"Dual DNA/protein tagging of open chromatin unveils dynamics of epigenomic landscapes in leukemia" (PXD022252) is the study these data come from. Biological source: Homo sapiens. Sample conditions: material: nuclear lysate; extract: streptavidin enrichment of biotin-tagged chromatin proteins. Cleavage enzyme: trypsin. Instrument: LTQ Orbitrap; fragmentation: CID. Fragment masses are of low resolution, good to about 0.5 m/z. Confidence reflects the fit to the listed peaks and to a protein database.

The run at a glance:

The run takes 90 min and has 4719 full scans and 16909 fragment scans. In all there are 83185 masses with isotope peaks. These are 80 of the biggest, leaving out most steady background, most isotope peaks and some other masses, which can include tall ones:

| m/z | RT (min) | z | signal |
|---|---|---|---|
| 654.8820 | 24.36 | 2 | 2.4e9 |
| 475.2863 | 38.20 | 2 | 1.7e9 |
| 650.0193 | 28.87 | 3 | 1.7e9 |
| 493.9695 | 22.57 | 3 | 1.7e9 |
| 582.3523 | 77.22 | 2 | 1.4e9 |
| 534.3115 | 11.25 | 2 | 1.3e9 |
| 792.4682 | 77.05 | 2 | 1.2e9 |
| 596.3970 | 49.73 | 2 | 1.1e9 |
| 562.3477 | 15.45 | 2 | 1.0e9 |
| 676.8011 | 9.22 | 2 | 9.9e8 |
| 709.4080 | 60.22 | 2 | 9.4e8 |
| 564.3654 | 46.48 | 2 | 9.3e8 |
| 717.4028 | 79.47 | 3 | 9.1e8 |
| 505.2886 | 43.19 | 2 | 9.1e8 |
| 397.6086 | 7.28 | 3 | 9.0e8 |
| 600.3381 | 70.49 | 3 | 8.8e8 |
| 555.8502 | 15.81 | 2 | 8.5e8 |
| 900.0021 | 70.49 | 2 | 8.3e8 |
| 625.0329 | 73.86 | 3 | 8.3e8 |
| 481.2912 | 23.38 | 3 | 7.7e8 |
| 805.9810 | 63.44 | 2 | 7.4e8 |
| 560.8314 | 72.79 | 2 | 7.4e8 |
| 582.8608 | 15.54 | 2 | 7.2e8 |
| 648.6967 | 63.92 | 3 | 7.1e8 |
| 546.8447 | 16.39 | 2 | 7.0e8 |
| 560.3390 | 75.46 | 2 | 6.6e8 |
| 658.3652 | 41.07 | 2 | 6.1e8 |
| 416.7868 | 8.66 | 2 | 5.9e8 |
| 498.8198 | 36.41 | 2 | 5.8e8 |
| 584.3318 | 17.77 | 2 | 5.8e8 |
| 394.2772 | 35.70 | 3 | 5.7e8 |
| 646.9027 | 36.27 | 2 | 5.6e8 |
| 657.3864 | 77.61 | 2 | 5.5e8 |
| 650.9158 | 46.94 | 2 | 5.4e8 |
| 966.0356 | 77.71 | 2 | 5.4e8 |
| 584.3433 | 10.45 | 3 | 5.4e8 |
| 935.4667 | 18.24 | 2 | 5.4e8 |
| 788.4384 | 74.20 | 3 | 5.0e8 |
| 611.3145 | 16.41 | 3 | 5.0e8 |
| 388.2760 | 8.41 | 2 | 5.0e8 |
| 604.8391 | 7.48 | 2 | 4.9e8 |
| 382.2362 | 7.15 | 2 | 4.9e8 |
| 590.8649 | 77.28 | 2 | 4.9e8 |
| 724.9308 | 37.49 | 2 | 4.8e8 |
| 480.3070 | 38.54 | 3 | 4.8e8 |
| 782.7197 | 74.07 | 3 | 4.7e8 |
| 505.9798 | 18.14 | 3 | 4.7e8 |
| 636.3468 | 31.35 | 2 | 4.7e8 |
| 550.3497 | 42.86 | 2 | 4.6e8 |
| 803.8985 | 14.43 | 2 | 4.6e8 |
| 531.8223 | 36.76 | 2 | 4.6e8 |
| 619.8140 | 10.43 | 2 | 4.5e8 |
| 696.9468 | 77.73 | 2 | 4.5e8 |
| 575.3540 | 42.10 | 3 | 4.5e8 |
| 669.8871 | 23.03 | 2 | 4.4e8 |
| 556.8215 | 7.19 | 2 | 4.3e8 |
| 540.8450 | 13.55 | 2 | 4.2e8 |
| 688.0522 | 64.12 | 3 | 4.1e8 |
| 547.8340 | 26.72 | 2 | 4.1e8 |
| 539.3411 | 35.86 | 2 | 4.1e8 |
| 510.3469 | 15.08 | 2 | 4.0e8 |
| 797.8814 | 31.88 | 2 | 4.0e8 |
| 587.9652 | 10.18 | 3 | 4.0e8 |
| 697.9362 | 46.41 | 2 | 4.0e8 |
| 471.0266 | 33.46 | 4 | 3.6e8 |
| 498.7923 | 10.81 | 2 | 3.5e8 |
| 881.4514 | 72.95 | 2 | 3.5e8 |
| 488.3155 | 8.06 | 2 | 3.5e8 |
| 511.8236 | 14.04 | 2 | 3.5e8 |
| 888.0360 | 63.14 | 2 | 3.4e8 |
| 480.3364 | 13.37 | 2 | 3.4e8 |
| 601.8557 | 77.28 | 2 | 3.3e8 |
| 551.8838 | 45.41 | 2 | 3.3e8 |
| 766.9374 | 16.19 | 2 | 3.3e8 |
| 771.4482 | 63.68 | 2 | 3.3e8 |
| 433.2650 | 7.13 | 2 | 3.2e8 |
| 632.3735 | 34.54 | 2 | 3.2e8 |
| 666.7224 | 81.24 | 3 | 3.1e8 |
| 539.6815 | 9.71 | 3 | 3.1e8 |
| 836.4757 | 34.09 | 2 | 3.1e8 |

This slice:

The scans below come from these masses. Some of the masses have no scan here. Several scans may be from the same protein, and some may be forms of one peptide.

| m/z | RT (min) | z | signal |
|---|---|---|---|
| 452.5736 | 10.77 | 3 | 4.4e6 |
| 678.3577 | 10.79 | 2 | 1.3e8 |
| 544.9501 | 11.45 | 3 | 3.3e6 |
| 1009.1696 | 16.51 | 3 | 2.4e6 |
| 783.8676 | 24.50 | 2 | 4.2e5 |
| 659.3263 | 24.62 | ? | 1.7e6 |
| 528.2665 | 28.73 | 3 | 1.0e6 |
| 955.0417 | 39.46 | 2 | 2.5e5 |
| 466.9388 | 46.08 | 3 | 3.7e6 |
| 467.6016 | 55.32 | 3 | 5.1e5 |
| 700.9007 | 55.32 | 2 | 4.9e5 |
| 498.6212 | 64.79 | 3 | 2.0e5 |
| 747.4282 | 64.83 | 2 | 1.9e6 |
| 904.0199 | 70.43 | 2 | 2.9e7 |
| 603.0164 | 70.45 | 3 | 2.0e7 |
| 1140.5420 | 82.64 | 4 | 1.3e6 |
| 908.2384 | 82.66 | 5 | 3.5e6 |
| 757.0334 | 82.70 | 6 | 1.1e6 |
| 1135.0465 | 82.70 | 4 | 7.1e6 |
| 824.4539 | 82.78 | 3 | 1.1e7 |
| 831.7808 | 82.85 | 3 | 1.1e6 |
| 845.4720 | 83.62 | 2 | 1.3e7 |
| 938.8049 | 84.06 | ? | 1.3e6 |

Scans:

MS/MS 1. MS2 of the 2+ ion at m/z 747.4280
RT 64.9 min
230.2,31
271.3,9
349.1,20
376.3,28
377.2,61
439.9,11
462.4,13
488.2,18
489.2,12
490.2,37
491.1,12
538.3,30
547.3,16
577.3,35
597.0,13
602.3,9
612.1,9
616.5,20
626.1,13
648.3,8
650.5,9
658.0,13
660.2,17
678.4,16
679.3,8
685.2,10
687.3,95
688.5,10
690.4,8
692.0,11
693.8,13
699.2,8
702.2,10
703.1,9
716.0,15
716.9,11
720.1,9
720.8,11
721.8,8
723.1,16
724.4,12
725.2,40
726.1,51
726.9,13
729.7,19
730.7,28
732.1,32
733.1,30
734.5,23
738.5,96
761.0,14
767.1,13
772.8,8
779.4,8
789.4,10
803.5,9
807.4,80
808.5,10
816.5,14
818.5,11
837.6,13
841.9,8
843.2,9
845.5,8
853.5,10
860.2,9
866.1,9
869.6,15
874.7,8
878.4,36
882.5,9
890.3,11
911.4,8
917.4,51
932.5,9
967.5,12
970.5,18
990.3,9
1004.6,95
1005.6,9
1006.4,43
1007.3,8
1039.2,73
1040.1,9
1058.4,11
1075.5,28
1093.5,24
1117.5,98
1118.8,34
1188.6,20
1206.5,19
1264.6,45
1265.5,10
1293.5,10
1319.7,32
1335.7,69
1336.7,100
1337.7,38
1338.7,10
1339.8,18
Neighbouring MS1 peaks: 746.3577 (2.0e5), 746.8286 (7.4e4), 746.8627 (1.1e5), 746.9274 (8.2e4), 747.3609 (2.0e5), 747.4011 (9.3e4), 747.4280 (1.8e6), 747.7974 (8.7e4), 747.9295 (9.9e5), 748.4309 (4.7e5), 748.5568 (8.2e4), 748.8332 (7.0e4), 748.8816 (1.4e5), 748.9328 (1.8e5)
Putative IDs:
  [+229.1629]-FLSTEAQSLLR, 0.99
Assigned peaks: y4 (488.2) | y5 (616.5) | y6 (687.3) | y7 (816.5) | y8 (917.4) | y9 (1004.6) | y10 (1117.5) | b1 (377.2) | b2 (490.2) | b3 (577.3) | b4 (678.4) | b5 (807.4) | b6 (878.4) | b7 (1006.4) | b8 (1093.5) | b9 (1206.5) | b10 (1319.7) | b5-H2O (789.4) | b8-H2O (1075.5) | b9-H2O (1188.6) | a1 (349.1) | precursor-H2O++ (738.5) | b2 iso1 (491.1) | b4 iso1 (679.3) | y6 iso1 (688.5) | b5 iso1 (808.5) | y9 iso1 (1005.6) | b7 iso1 (1007.3)

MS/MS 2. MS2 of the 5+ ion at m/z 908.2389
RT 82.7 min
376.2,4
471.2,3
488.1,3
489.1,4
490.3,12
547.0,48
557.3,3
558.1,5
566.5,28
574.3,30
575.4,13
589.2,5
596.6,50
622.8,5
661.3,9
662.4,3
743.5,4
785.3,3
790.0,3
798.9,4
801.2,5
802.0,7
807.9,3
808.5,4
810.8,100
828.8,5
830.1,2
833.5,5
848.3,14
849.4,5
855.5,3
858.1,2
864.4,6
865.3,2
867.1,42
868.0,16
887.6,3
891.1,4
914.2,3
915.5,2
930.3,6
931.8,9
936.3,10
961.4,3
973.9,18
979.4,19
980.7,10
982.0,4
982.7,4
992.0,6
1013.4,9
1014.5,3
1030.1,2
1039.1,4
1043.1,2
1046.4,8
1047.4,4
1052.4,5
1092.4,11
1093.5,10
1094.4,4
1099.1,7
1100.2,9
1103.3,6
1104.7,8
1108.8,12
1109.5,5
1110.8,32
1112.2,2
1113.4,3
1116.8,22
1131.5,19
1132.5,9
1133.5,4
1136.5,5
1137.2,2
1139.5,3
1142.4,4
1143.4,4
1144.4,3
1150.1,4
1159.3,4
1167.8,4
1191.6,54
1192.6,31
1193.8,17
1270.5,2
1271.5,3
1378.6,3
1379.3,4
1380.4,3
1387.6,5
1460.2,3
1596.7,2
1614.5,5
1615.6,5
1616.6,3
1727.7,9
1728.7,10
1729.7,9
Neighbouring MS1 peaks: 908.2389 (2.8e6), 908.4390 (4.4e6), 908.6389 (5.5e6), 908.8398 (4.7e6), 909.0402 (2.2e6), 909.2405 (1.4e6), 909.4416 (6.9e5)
Putative IDs:
  [+229.1629]-SESGEEMLVPFQDTPVEVEQNTELPDYLPEDESPTK[+229.1629], 0.99
Assigned peaks: y1 (376.2) | y3 (574.3) | y4 (661.3) | y8 (1131.5) | y8++ (566.5) | y9++ (622.8) | y12++ (810.8) | y13++ (867.1) | y15++ (982.0) | b6 (848.3) | b7 (979.4) | b7++ (490.3) | b8 (1092.4) | b8++ (547.0) | b9 (1191.6) | b9++ (596.6) | b7-H2O (961.4) | y3 iso1 (575.4) | y4 iso1 (662.4) | b6 iso1 (849.4) | y8 iso1 (1132.5) | b9 iso1 (1192.6)

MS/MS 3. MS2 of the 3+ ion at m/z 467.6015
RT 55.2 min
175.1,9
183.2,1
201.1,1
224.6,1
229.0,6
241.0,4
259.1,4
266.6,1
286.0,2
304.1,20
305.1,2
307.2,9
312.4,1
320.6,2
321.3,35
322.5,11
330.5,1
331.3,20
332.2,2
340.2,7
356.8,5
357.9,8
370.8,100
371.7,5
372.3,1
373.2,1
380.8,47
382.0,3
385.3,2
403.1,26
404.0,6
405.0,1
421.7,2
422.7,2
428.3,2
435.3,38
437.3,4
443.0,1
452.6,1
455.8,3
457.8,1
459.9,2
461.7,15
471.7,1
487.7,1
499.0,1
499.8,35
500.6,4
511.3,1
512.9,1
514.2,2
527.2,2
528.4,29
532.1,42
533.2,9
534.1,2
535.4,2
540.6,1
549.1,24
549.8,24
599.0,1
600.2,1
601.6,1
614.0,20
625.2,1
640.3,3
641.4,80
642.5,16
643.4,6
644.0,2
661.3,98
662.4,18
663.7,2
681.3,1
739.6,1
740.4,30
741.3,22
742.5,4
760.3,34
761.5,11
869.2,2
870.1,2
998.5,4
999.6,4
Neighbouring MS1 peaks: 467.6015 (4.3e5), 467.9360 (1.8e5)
Putative IDs:
  [+229.1629]-LQGLVEEVER, 0.99
Assigned peaks: y1 (175.1) | y2 (304.1) | y3 (403.1) | y4 (532.1) | y5 (661.3) | y5++ (331.3) | y6 (760.3) | y6++ (380.8) | y7++ (437.3) | b3 (528.4) | b4 (641.4) | b4++ (321.3) | b5 (740.4) | b5++ (370.8) | b6++ (435.3) | b7 (998.5) | b7++ (499.8) | b8++ (549.8) | b9++ (614.0) | y4-H2O (514.2) | precursor-H2O+++ (461.7) | y3 iso1 (404.0) | y4 iso1 (533.2) | b4 iso1 (642.5) | y5 iso1 (662.4) | y6 iso1 (761.5)

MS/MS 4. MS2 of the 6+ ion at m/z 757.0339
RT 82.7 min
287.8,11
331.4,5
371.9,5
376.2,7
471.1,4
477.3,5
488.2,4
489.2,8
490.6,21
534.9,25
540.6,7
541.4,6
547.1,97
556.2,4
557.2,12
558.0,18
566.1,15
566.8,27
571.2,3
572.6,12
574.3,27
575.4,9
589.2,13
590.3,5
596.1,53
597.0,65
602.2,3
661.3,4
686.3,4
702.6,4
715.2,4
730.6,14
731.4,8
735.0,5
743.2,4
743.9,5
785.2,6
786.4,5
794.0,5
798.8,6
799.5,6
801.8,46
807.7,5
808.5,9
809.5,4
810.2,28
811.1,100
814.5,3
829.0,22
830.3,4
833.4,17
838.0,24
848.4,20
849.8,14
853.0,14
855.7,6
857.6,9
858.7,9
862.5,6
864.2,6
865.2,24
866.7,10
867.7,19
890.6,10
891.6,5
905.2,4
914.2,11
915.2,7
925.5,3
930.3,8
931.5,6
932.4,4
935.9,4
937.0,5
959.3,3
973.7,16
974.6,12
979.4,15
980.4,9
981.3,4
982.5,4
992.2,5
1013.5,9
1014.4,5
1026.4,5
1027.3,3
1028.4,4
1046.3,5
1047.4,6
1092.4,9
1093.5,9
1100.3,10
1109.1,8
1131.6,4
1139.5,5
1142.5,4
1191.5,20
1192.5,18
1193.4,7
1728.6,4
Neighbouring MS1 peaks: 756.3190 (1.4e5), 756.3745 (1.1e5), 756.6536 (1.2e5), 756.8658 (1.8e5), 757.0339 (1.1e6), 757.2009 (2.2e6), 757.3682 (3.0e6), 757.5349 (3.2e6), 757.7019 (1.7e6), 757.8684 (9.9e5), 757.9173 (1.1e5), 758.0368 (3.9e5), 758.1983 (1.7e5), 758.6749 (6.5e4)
The same neutral mass as scan 2, at another charge and at about the same time. Recurring here: scan 2's b8, b8++, b9, b9++, y1, y3, y4 and y8.
Putative IDs:
  [+229.1629]-SESGEEMLVPFQDTPVEVEQNTELPDYLPEDESPTK[+229.1629], 0.90
Assigned peaks: y1 (376.2) | y2 (477.3) | y3 (574.3) | y3++ (287.8) | y4 (661.3) | y8 (1131.6) | y14++ (931.5) | b6 (848.4) | b7 (979.4) | b8 (1092.4) | b8++ (547.1) | b9 (1191.5) | b9++ (596.1) | b14++ (890.6) | y3-H2O (556.2) | b6-H2O (830.3) | b18-H2O++ (1093.5) | y3 iso1 (575.4) | b7 iso1 (980.4) | b9 iso1 (1192.5)

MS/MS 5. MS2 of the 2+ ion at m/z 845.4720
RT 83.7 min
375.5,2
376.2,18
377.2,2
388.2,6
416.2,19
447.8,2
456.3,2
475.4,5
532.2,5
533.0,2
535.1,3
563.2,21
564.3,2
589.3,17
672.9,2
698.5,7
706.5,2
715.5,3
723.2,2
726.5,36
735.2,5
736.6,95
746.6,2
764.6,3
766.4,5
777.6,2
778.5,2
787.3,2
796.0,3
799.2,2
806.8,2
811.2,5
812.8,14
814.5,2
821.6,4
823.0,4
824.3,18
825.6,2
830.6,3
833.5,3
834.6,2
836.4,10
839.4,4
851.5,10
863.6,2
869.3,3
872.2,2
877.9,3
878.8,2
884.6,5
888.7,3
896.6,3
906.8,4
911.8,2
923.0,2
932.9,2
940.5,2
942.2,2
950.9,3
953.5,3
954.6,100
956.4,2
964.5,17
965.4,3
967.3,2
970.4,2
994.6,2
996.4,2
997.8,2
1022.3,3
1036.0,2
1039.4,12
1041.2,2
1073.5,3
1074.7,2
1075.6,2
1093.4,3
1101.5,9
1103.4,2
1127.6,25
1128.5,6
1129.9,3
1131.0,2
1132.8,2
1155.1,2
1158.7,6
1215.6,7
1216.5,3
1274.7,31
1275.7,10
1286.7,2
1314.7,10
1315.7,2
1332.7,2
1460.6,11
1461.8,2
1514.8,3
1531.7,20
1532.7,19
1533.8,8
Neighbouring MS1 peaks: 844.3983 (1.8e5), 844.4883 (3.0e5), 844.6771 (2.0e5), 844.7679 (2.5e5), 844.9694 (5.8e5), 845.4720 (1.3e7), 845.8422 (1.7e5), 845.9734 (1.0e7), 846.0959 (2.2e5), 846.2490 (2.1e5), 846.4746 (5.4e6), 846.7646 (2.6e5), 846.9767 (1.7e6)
Putative IDs:
  [+229.1629]-WFYIDFGGVK[+229.1629], 0.99
Assigned peaks: y1 (376.2) | y2 (475.4) | y4 (589.3) | y5 (736.6) | y6 (851.5) | y7 (964.5) | y8 (1127.6) | y9 (1274.7) | b1 (416.2) | b2 (563.2) | b3 (726.5) | b4 (839.4) | b5 (954.6) | b6 (1101.5) | b7 (1158.7) | b8 (1215.6) | b9 (1314.7) | y6-H2O (833.5) | a1 (388.2) | a9 (1286.7) | precursor-H2O++ (836.4) | y1 iso1 (377.2) | y7 iso1 (965.4) | y8 iso1 (1128.5) | b8 iso1 (1216.5) | y9 iso1 (1275.7) | b9 iso1 (1315.7)

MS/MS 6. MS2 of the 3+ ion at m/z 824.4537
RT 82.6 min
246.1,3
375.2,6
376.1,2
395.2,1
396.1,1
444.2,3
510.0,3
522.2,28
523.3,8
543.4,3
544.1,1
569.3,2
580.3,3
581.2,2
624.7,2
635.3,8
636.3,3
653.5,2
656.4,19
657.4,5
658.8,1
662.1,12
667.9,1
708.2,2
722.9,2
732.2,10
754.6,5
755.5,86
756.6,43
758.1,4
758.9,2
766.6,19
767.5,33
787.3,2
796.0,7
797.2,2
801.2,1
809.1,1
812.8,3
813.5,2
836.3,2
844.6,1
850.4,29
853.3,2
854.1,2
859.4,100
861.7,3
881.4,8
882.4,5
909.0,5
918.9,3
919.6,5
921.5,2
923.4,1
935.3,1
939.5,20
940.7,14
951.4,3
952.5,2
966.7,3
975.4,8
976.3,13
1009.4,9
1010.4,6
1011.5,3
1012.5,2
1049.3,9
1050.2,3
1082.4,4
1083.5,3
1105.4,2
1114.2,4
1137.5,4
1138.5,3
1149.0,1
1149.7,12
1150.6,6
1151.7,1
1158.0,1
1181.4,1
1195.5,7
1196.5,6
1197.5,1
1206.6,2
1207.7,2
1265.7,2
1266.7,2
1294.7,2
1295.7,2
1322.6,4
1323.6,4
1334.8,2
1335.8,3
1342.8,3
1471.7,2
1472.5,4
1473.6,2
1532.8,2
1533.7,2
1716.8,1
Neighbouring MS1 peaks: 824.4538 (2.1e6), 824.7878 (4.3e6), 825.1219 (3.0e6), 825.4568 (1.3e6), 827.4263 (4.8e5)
Putative IDs:
  [+229.1629]-TIVLVPSPLGQQQDMIFEAR, 0.99
Assigned peaks: y2 (246.1) | y3 (375.2) | y4 (522.2) | y5 (635.3) | y7 (881.4) | y8 (1009.4) | y9 (1137.5) | y10 (1265.7) | y11 (1322.6) | y11++ (662.1) | y13++ (766.6) | y15 (1716.8) | y15++ (859.4) | b2 (444.2) | b3 (543.4) | b4 (656.4) | b5 (755.5) | b7 (939.5) | b9 (1149.7) | b10 (1206.6) | b11 (1334.8) | b12++ (732.2) | b13++ (796.0) | b15++ (918.9) | b16++ (975.4) | b17++ (1049.3) | b7-H2O (921.5) | b16-H2O++ (966.7) | y15-NH3++ or y15-H2O++ (850.4) | y3 iso1 (376.1) | y4 iso1 (523.3) | y5 iso1 (636.3) | b4 iso1 (657.4) | b5 iso1 (756.6) | y7 iso1 (882.4) | b7 iso1 (940.7) | y8 iso1 (1010.4) | y9 iso1 (1138.5) | b9 iso1 (1150.6) | b10 iso1 (1207.7) | y10 iso1 (1266.7) | y11 iso1 (1323.6)

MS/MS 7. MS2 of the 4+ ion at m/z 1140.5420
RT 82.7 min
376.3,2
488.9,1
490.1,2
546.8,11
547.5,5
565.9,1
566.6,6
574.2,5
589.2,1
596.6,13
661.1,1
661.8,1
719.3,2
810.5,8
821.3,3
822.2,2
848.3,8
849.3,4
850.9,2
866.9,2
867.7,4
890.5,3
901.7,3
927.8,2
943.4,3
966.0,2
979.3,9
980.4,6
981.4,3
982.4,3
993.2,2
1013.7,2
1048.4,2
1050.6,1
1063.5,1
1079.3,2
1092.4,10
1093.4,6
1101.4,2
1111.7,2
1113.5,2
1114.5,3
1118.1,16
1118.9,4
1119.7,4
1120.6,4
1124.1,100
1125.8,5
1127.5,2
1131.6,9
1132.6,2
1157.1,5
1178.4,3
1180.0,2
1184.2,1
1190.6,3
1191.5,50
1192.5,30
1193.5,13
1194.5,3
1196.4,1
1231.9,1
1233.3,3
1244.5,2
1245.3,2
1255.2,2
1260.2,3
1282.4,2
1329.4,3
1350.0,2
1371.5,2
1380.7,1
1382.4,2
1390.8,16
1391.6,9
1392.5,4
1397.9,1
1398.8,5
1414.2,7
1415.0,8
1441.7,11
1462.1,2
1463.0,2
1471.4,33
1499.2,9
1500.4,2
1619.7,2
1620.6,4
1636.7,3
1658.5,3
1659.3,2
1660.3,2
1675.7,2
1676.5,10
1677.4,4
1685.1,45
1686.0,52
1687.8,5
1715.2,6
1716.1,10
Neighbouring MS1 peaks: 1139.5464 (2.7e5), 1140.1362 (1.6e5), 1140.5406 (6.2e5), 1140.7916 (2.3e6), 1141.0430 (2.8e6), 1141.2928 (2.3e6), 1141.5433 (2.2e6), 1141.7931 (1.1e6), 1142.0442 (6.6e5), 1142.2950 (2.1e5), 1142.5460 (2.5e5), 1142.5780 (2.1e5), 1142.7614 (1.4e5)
Putative IDs:
  [+229.1629]-SESGEEMLVPFQDTPVEVEQNTELPDYLPEDESPTK[+229.1629] + a sodium ion in place of a proton (+21.982 Da) (site open), 0.40
Assigned peaks: y3 (574.2) | y8 (1131.6) | y9 (1244.5) | y12++ (810.5) | y22++ (1390.8) | y23++ (1441.7) | y27++ (1685.1) | b6 (848.3) | b7 (979.3) | b8 (1092.4) | b8++ (546.8) | b9 (1191.5) | b23++ (1414.2) | y8-NH3 (1114.5) | y27-NH3++ (1676.5) | b6 iso1 (849.3) | b7 iso1 (980.4) | b8 iso1 (1093.4) | y8 iso1 (1132.6) | b9 iso1 (1192.5) | y9 iso1 (1245.3)

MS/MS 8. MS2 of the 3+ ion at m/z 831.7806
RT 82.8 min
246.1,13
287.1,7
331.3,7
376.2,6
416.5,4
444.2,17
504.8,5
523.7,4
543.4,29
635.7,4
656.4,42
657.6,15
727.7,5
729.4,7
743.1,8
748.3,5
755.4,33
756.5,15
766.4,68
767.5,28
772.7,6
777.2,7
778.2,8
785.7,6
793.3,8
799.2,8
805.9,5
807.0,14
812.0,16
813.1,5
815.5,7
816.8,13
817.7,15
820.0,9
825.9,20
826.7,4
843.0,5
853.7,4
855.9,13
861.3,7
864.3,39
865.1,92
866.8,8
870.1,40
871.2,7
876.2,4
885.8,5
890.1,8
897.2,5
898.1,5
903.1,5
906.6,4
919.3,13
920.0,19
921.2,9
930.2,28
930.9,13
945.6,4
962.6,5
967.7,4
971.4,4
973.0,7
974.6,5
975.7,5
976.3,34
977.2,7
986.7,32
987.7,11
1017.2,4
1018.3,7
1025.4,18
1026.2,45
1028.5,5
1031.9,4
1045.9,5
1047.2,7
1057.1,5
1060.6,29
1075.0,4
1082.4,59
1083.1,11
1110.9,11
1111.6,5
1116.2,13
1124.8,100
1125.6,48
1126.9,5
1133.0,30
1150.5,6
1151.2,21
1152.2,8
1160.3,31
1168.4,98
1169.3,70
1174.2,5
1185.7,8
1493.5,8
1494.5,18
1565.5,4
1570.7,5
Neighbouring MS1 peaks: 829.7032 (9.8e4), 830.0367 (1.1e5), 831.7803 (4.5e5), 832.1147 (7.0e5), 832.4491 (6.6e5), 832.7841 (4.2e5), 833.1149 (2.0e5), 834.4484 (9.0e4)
Compared with scan 6, the neutral mass is about 21.98 Da heavier. Recurring here: scan 6's b2, b3, b4, b5 and y2. Shifted by that mass, divided by the ion's charge: that scan's b15++ to 930.2, b16++ to 986.7, b17++ to 1060.6, y15++ to 870.1.
Putative IDs:
  [+229.1629]-TIVLVPSPLGQQQDMIFEAR, carrying a sodium ion in place of a proton (+21.982 Da) at an undetermined site, 0.90
Assigned peaks: y2 (246.1) | y6 (766.4) | y12++ (729.4) | y15++ (870.1) | y16++ (919.3) | y17++ (976.3) | y18++ (1025.4) | y19++ (1082.4) | b1 (331.3) | b2 (444.2) | b3 (543.4) | b4 (656.4) | b5 (755.4) | b14++ (864.3) | b15++ (930.2) | b16++ (986.7) | b17++ (1060.6) | b18++ (1124.8) | b19++ (1160.3) | y6-H2O (748.3) | b19-H2O++ (1151.2) | precursor-H2O+++ (825.9) | b4 iso1 (657.6) | b5 iso1 (756.5) | y6 iso1 (767.5)

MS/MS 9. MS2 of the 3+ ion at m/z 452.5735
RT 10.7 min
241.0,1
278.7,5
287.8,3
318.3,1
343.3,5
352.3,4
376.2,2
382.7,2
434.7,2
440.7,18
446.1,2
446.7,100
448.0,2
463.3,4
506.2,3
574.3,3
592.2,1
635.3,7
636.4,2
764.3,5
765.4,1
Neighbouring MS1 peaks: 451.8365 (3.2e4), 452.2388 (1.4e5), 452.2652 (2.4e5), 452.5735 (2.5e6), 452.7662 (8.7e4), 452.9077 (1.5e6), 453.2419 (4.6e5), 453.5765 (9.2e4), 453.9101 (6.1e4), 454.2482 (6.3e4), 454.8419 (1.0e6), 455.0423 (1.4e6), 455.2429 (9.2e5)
Putative IDs:
  [+229.1629]-EFEEESK[+229.1629], 0.99
Assigned peaks: y1 (376.2) | y2 (463.3) | b2 (506.2) | b3 (635.3) | b4 (764.3) | b4++ (382.7) | y3-H2O (574.3) | y4-H2O++ (352.3) | precursor-H2O+++ (446.7) | b3 iso1 (636.4) | b4 iso1 (765.4)

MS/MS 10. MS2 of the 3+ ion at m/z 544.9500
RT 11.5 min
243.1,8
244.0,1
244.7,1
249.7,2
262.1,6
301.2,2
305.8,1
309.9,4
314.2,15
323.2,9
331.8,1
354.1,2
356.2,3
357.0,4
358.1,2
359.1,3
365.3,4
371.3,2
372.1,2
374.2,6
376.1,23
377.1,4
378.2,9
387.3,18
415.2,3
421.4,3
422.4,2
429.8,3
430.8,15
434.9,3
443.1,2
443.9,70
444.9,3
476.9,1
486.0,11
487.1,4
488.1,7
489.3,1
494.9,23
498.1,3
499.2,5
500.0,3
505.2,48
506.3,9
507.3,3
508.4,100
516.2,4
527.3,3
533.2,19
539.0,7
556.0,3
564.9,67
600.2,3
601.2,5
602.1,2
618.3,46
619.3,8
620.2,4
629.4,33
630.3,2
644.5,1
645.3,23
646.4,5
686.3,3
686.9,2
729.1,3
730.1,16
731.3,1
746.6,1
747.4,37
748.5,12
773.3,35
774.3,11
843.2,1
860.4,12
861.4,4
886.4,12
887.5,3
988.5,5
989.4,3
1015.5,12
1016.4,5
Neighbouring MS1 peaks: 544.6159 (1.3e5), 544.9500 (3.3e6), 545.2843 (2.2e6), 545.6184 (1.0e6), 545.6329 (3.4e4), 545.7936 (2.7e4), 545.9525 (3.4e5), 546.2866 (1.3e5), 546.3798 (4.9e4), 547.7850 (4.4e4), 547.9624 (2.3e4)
Putative IDs:
  [+229.1629]-GQTEQLELENSR, 0.99
Assigned peaks: y2 (262.1) | y3 (376.1) | y4 (505.2) | y5 (618.3) | y6 (747.4) | y6++ (374.2) | y7 (860.4) | y7++ (430.8) | y8 (988.5) | y8++ (494.9) | b2 (415.2) | b3 (516.2) | b4 (645.3) | b4++ (323.2) | b5 (773.3) | b6 (886.4) | b6++ (443.9) | b7 (1015.5) | b7++ (508.4) | b8++ (564.9) | b9++ (629.4) | b11++ (730.1) | y3-NH3 (359.1) | y8-H2O++ (486.0) | a2 or b5++ (387.3) | y3 iso1 (377.1) | y4 iso1 (506.3) | y5 iso1 (619.3) | b4 iso1 (646.4) | y6 iso1 (748.5) | b5 iso1 (774.3) | y7 iso1 (861.4) | b6 iso1 (887.5) | y8 iso1 (989.4) | b7 iso1 (1016.4)

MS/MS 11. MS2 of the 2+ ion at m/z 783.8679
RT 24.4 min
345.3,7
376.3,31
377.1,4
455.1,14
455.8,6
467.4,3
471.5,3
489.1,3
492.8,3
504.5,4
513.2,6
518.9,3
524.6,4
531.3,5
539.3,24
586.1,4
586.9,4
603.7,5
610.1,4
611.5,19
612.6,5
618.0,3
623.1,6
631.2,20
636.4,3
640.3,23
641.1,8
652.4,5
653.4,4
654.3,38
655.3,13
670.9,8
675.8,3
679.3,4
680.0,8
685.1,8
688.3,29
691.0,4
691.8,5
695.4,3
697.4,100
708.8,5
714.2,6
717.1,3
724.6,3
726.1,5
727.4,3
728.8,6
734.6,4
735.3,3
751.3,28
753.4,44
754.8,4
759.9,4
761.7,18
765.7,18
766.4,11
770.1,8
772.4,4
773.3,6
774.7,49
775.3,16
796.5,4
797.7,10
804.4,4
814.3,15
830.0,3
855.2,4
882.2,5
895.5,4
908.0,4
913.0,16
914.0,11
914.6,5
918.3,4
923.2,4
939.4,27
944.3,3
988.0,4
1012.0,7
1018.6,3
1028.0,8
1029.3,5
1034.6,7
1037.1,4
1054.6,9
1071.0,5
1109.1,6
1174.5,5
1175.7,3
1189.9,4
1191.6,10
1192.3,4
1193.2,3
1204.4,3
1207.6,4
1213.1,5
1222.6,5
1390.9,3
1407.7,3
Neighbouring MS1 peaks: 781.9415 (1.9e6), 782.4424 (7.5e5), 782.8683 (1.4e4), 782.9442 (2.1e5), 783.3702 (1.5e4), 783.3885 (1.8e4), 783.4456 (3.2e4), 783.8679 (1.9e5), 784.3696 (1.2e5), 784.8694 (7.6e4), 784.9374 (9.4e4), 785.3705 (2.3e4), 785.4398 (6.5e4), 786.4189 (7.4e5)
Putative IDs:
  [+42.0106]-MNGPADGEVDYK[+229.1629], 0.99
Assigned peaks: y1 (376.3) | y2 (539.3) | y3 (654.3) | y4 (753.4) | y6 (939.4) | y7 (1054.6) | y9 (1222.6) | y10++ (640.3) | y11++ (697.4) | b5 (513.2) | b8 (814.3) | y3-H2O (636.4) | y11-H2O++ (688.3) | b11-NH3 (1174.5) | precursor-H2O++ (774.7) | y1 iso1 (377.1) | y3 iso1 (655.3) | b11-NH3 iso1 (1175.7)

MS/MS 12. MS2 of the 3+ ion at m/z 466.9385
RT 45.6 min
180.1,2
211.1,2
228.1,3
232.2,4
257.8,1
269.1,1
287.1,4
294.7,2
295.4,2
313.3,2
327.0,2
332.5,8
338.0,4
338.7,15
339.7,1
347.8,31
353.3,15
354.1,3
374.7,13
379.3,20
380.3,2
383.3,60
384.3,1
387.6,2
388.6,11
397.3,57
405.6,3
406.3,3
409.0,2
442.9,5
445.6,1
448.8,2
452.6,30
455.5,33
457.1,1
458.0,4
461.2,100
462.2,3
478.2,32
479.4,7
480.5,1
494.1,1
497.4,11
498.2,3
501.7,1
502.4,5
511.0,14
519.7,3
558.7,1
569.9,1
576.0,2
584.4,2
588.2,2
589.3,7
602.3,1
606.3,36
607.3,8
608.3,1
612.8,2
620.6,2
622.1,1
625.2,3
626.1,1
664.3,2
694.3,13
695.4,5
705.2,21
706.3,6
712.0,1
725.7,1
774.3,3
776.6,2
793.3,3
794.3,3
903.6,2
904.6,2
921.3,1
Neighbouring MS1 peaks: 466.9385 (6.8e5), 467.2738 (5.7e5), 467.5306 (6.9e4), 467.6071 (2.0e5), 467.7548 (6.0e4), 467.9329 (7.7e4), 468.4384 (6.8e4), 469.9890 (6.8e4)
Putative IDs:
  [+229.1629]-GPLQS[-18.0106]VQVFGR, 0.90
Assigned peaks: y2 (232.2) | y3 (379.3) | y4 (478.2) | y5 (606.3) | y6 (705.2) | y6++ (353.3) | y7 (774.3) | b1 (287.1) | b3 (497.4) | b4 (625.2) | b5 (694.3) | b5++ (347.8) | b6 (793.3) | b6++ (397.3) | b8++ (511.0) | b9++ (584.4) | b5-H2O++ (338.7) | b6-H2O++ or b6-NH3++ (388.6) | y3 iso1 (380.3) | b3 iso1 (498.2) | b4 iso1 (626.1) | b5 iso1 (695.4) | y6 iso1 (706.3)

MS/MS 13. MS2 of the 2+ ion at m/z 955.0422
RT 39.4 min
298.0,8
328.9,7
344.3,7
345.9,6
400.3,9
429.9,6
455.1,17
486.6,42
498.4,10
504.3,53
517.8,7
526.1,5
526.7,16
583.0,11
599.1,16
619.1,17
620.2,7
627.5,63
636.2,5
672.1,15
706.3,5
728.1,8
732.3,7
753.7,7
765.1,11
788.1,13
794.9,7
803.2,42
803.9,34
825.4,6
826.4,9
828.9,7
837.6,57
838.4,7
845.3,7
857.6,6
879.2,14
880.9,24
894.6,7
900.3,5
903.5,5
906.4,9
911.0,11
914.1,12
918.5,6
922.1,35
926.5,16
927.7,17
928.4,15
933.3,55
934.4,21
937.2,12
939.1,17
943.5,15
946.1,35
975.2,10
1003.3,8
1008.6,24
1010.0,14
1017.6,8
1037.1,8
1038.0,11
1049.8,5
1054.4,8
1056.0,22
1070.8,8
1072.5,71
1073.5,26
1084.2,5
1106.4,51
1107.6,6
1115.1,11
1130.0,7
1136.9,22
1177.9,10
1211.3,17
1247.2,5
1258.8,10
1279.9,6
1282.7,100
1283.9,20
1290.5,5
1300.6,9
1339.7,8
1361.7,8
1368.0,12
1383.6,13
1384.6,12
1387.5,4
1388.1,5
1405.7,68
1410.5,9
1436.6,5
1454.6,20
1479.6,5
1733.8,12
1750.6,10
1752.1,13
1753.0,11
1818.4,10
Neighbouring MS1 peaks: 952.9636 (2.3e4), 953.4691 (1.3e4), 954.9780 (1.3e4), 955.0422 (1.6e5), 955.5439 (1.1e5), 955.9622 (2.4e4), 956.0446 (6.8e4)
Putative IDs:
  [+229.1629]-PQATPLPGDALDQK[+229.1629], 0.99
Assigned peaks: y2 (504.3) | y3 (619.1) | y4 (732.3) | y5 (803.2) | y6 (918.5) | y8 (1072.5) | y10 (1282.7) | y11 (1383.6) | y12 (1454.6) | y12++ (728.1) | b2 (455.1) | b3 (526.1) | b4 (627.5) | b6 (837.6) | b9 (1106.4) | b11 (1290.5) | b12 (1405.7) | y6-H2O (900.3) | y8-H2O (1054.4) | y12-H2O (1436.6) | b5-H2O (706.3) | b12-H2O (1387.5) | a3 (498.4) | precursor-H2O++ (946.1) | y3 iso1 (620.2) | b6 iso1 (838.4) | y8 iso1 (1073.5) | b9 iso1 (1107.6) | y11 iso1 (1384.6)

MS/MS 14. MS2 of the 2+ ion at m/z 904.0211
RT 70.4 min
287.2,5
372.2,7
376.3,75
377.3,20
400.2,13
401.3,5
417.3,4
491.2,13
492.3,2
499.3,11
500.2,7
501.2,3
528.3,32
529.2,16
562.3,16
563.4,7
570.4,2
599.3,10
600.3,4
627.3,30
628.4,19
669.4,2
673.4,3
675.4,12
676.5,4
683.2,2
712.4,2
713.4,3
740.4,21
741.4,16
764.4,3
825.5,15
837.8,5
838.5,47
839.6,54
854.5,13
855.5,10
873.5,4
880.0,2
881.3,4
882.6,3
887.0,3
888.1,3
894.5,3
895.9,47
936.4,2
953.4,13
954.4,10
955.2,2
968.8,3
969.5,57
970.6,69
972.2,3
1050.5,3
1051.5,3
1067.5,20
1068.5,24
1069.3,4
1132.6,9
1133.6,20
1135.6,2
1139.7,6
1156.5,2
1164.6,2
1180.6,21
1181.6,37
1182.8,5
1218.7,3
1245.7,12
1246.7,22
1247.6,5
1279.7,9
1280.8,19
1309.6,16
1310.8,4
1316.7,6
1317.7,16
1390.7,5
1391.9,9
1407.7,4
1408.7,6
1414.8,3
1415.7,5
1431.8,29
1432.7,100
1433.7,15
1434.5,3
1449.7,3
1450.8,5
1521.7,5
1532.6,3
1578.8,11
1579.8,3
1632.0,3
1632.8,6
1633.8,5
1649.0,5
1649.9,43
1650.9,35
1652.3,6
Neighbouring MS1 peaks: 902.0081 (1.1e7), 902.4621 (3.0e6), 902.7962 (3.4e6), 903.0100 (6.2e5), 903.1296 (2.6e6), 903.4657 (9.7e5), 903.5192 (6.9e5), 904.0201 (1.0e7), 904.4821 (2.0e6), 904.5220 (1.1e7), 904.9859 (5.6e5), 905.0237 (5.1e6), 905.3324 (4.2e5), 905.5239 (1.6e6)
Putative IDs:
  [+229.1629]-GLQVLNDYLADK[+229.1629], 0.99
Assigned peaks: y1 (376.3) | y2 (491.2) | y3 (562.3) | y4 (675.4) | y5 (838.5) | y6 (953.4) | y7 (1067.5) | y8 (1180.6) | y9 (1279.7) | y10 (1407.7) | b1 (287.2) | b2 (400.2) | b3 (528.3) | b4 (627.3) | b5 (740.4) | b6 (854.5) | b7 (969.5) | b8 (1132.6) | b9 (1245.7) | b10 (1316.7) | b11 (1431.8) | y7-NH3 (1050.5) | y10-NH3 (1390.7) | b11-NH3 (1414.8) | a2 (372.2) | a4 (599.3) | a5 (712.4) | precursor-NH3++ (895.9) | y1 iso1 (377.3) | b2 iso1 (401.3) | y2 iso1 (492.3) | y3 iso1 (563.4) | y4 iso1 (676.5) | y6 iso1 (954.4)

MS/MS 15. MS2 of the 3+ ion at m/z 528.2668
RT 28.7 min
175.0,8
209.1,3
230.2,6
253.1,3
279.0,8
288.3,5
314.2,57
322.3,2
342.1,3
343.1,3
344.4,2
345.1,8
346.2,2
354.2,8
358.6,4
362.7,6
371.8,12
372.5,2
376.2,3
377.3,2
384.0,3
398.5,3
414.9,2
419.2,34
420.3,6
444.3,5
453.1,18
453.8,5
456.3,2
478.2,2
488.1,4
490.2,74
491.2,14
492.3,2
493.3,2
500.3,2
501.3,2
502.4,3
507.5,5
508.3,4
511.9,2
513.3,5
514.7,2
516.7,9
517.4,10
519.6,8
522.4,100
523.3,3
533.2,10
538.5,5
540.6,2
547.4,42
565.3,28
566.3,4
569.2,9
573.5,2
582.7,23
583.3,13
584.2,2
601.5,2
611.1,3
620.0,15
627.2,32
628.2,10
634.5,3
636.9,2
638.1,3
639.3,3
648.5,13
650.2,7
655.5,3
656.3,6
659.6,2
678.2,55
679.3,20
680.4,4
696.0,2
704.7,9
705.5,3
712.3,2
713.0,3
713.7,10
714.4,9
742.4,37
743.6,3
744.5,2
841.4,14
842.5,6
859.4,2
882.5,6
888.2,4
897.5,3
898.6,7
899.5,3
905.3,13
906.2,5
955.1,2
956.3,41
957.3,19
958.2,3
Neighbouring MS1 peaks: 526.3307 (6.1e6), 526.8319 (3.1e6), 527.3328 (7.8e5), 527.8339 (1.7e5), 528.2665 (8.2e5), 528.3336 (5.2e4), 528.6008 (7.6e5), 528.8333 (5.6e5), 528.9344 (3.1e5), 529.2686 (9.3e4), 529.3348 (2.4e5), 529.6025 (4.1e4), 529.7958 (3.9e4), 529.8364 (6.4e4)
Putative IDs:
  [+229.1629]-DYGLYDHAMLR, 0.99
Assigned peaks: y1 (175.0) | y3 (419.2) | y4 (490.2) | y5 (627.2) | y5++ (314.2) | y6 (742.4) | y6++ (371.8) | y7 (905.3) | y7++ (453.1) | y10++ (620.0) | b1 (345.1) | b3 (565.3) | b4 (678.2) | b5 (841.4) | b6 (956.3) | b7++ (547.4) | b8++ (582.7) | b9++ (648.5) | b10++ (704.7) | precursor-H2O+++ (522.4) | y3 iso1 (420.3) | y4 iso1 (491.2) | b3 iso1 (566.3) | y5 iso1 (628.2) | b4 iso1 (679.3) | y6 iso1 (743.6) | b5 iso1 (842.5) | y7 iso1 (906.2) | b6 iso1 (957.3)

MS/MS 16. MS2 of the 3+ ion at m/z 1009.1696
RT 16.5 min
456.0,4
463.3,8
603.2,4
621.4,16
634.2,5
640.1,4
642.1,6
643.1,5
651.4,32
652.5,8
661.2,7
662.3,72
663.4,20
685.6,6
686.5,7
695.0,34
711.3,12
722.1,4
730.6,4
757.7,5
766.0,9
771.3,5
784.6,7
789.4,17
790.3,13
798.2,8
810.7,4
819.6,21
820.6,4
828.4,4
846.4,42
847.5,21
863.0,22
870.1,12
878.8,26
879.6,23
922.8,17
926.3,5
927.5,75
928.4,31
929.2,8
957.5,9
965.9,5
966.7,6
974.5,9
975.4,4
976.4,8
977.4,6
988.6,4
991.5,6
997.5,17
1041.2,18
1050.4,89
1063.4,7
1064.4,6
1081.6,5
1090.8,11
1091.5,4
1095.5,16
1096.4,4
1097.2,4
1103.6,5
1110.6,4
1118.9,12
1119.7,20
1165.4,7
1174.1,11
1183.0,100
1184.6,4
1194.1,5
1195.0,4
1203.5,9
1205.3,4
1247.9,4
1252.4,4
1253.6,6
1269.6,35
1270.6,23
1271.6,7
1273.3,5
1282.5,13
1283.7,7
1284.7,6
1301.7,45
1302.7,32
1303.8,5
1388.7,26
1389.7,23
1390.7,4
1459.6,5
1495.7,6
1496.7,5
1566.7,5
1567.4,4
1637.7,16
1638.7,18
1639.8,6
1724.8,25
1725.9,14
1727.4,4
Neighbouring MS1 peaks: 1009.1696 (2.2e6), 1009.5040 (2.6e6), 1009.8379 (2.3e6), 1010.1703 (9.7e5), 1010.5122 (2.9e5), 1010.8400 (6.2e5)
Putative IDs:
  [+229.1629]-ESSEPPAPASSPEAASPTEQGPAGTSK[+229.1629], 0.99
Assigned peaks: y2 (463.3) | y4 (621.4) | y6 (789.4) | y7 (846.4) | y8 (974.5) | y9 (1103.6) | y11 (1301.7) | y11++ (651.4) | y12 (1388.7) | y12++ (695.0) | y13++ (730.6) | y14++ (766.0) | y16++ (878.8) | y17++ (922.8) | y18++ (965.9) | y20++ (1050.4) | y23++ (1183.0) | b4 (662.3) | b7 (927.5) | b9 (1095.5) | b11 (1269.6) | b13 (1495.7) | b14 (1566.7) | b15 (1637.7) | b15++ (819.6) | b16 (1724.8) | b16++ (863.0) | b20++ (1090.8) | b21++ (1118.9) | b23++ (1203.5) | y16-H2O++ (870.1) | y20-H2O++ (1041.2) | b23-H2O++ (1194.1) | y8-NH3 or y18-NH3++ (957.5) | b25++ or y25-NH3++ (1282.5) | b4 iso1 (663.4) | y7 iso1 (847.5) | b7 iso1 (928.4) | y8 iso1 (975.4) | b9 iso1 (1096.4) | b11 iso1 (1270.6) | y11 iso1 (1302.7) | y12 iso1 (1389.7) | b13 iso1 (1496.7) | b15 iso1 (1638.7) | b16 iso1 (1725.9)

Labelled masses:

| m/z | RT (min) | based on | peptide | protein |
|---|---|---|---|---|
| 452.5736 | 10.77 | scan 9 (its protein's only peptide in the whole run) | [+229.1629]-EFEEESK[+229.1629] | MTA2 (rests on one peptide) |
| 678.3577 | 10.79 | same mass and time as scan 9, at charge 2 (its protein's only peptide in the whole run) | [+229.1629]-EFEEESK[+229.1629] | MTA2 (rests on one peptide) |
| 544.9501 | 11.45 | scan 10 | [+229.1629]-GQTEQLELENSR | SPAG5 |
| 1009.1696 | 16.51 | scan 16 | [+229.1629]-ESSEPPAPASSPEAASPTEQGPAGTSK[+229.1629] | RREB1 |
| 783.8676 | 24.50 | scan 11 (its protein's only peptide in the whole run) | [+42.0106]-MNGPADGEVDYK[+229.1629] | INO80E (rests on one peptide) |
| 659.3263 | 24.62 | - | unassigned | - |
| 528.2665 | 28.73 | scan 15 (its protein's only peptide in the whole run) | [+229.1629]-DYGLYDHAMLR | METTL6 (rests on one peptide) |
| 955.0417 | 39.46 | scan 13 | [+229.1629]-PQATPLPGDALDQK[+229.1629] | RREB1 |
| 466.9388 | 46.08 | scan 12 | [+229.1629]-GPLQS[-18.0106]VQVFGR | RPS16 |
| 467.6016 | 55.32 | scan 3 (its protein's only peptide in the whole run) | [+229.1629]-LQGLVEEVER | HAUS5 (rests on one peptide) |
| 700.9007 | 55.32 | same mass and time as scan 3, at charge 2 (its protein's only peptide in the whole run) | [+229.1629]-LQGLVEEVER | HAUS5 (rests on one peptide) |
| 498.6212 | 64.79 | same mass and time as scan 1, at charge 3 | [+229.1629]-FLSTEAQSLLR | RPS6KA1 |
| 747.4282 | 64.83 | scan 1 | [+229.1629]-FLSTEAQSLLR | RPS6KA1 |
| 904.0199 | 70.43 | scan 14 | [+229.1629]-GLQVLNDYLADK[+229.1629] | EEF1B2 |
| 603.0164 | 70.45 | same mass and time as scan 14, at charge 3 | [+229.1629]-GLQVLNDYLADK[+229.1629] | EEF1B2 |
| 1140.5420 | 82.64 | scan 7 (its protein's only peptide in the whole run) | [+229.1629]-SESGEEMLVPFQDTPVEVEQNTELPDYLPEDESPTK[+229.1629] with a sodium ion in place of a proton (+21.982 Da) (unlocalised) (only a guess) | ARMC1, if the peptide is right (rests on one peptide) |
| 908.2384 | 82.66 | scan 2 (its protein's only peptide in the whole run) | [+229.1629]-SESGEEMLVPFQDTPVEVEQNTELPDYLPEDESPTK[+229.1629] | ARMC1 (rests on one peptide) |
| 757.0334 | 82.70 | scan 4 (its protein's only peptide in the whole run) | [+229.1629]-SESGEEMLVPFQDTPVEVEQNTELPDYLPEDESPTK[+229.1629] | ARMC1 (rests on one peptide) |
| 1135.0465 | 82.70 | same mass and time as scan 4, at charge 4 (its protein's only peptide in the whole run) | [+229.1629]-SESGEEMLVPFQDTPVEVEQNTELPDYLPEDESPTK[+229.1629] | ARMC1 (rests on one peptide) |
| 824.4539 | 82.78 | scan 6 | [+229.1629]-TIVLVPSPLGQQQDMIFEAR | SPAG5 |
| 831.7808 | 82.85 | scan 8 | [+229.1629]-TIVLVPSPLGQQQDMIFEAR + a sodium ion in place of a proton (+21.982 Da) (site open) | SPAG5 |
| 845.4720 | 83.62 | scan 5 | [+229.1629]-WFYIDFGGVK[+229.1629] | SLC25A13 |
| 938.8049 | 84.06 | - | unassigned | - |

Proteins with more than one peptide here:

- Scans 6, 8 and 10: 2 peptides of Sperm-associated antigen 5 (SPAG5, Q96R06). These scans cover residues 129-148 and 706-717 of its 1193 residues.
- Scans 13 and 16: 2 peptides of Ras-responsive element-binding protein 1 (RREB1, Q92766). These scans cover residues 348-361 and 1125-1151 of its 1687 residues.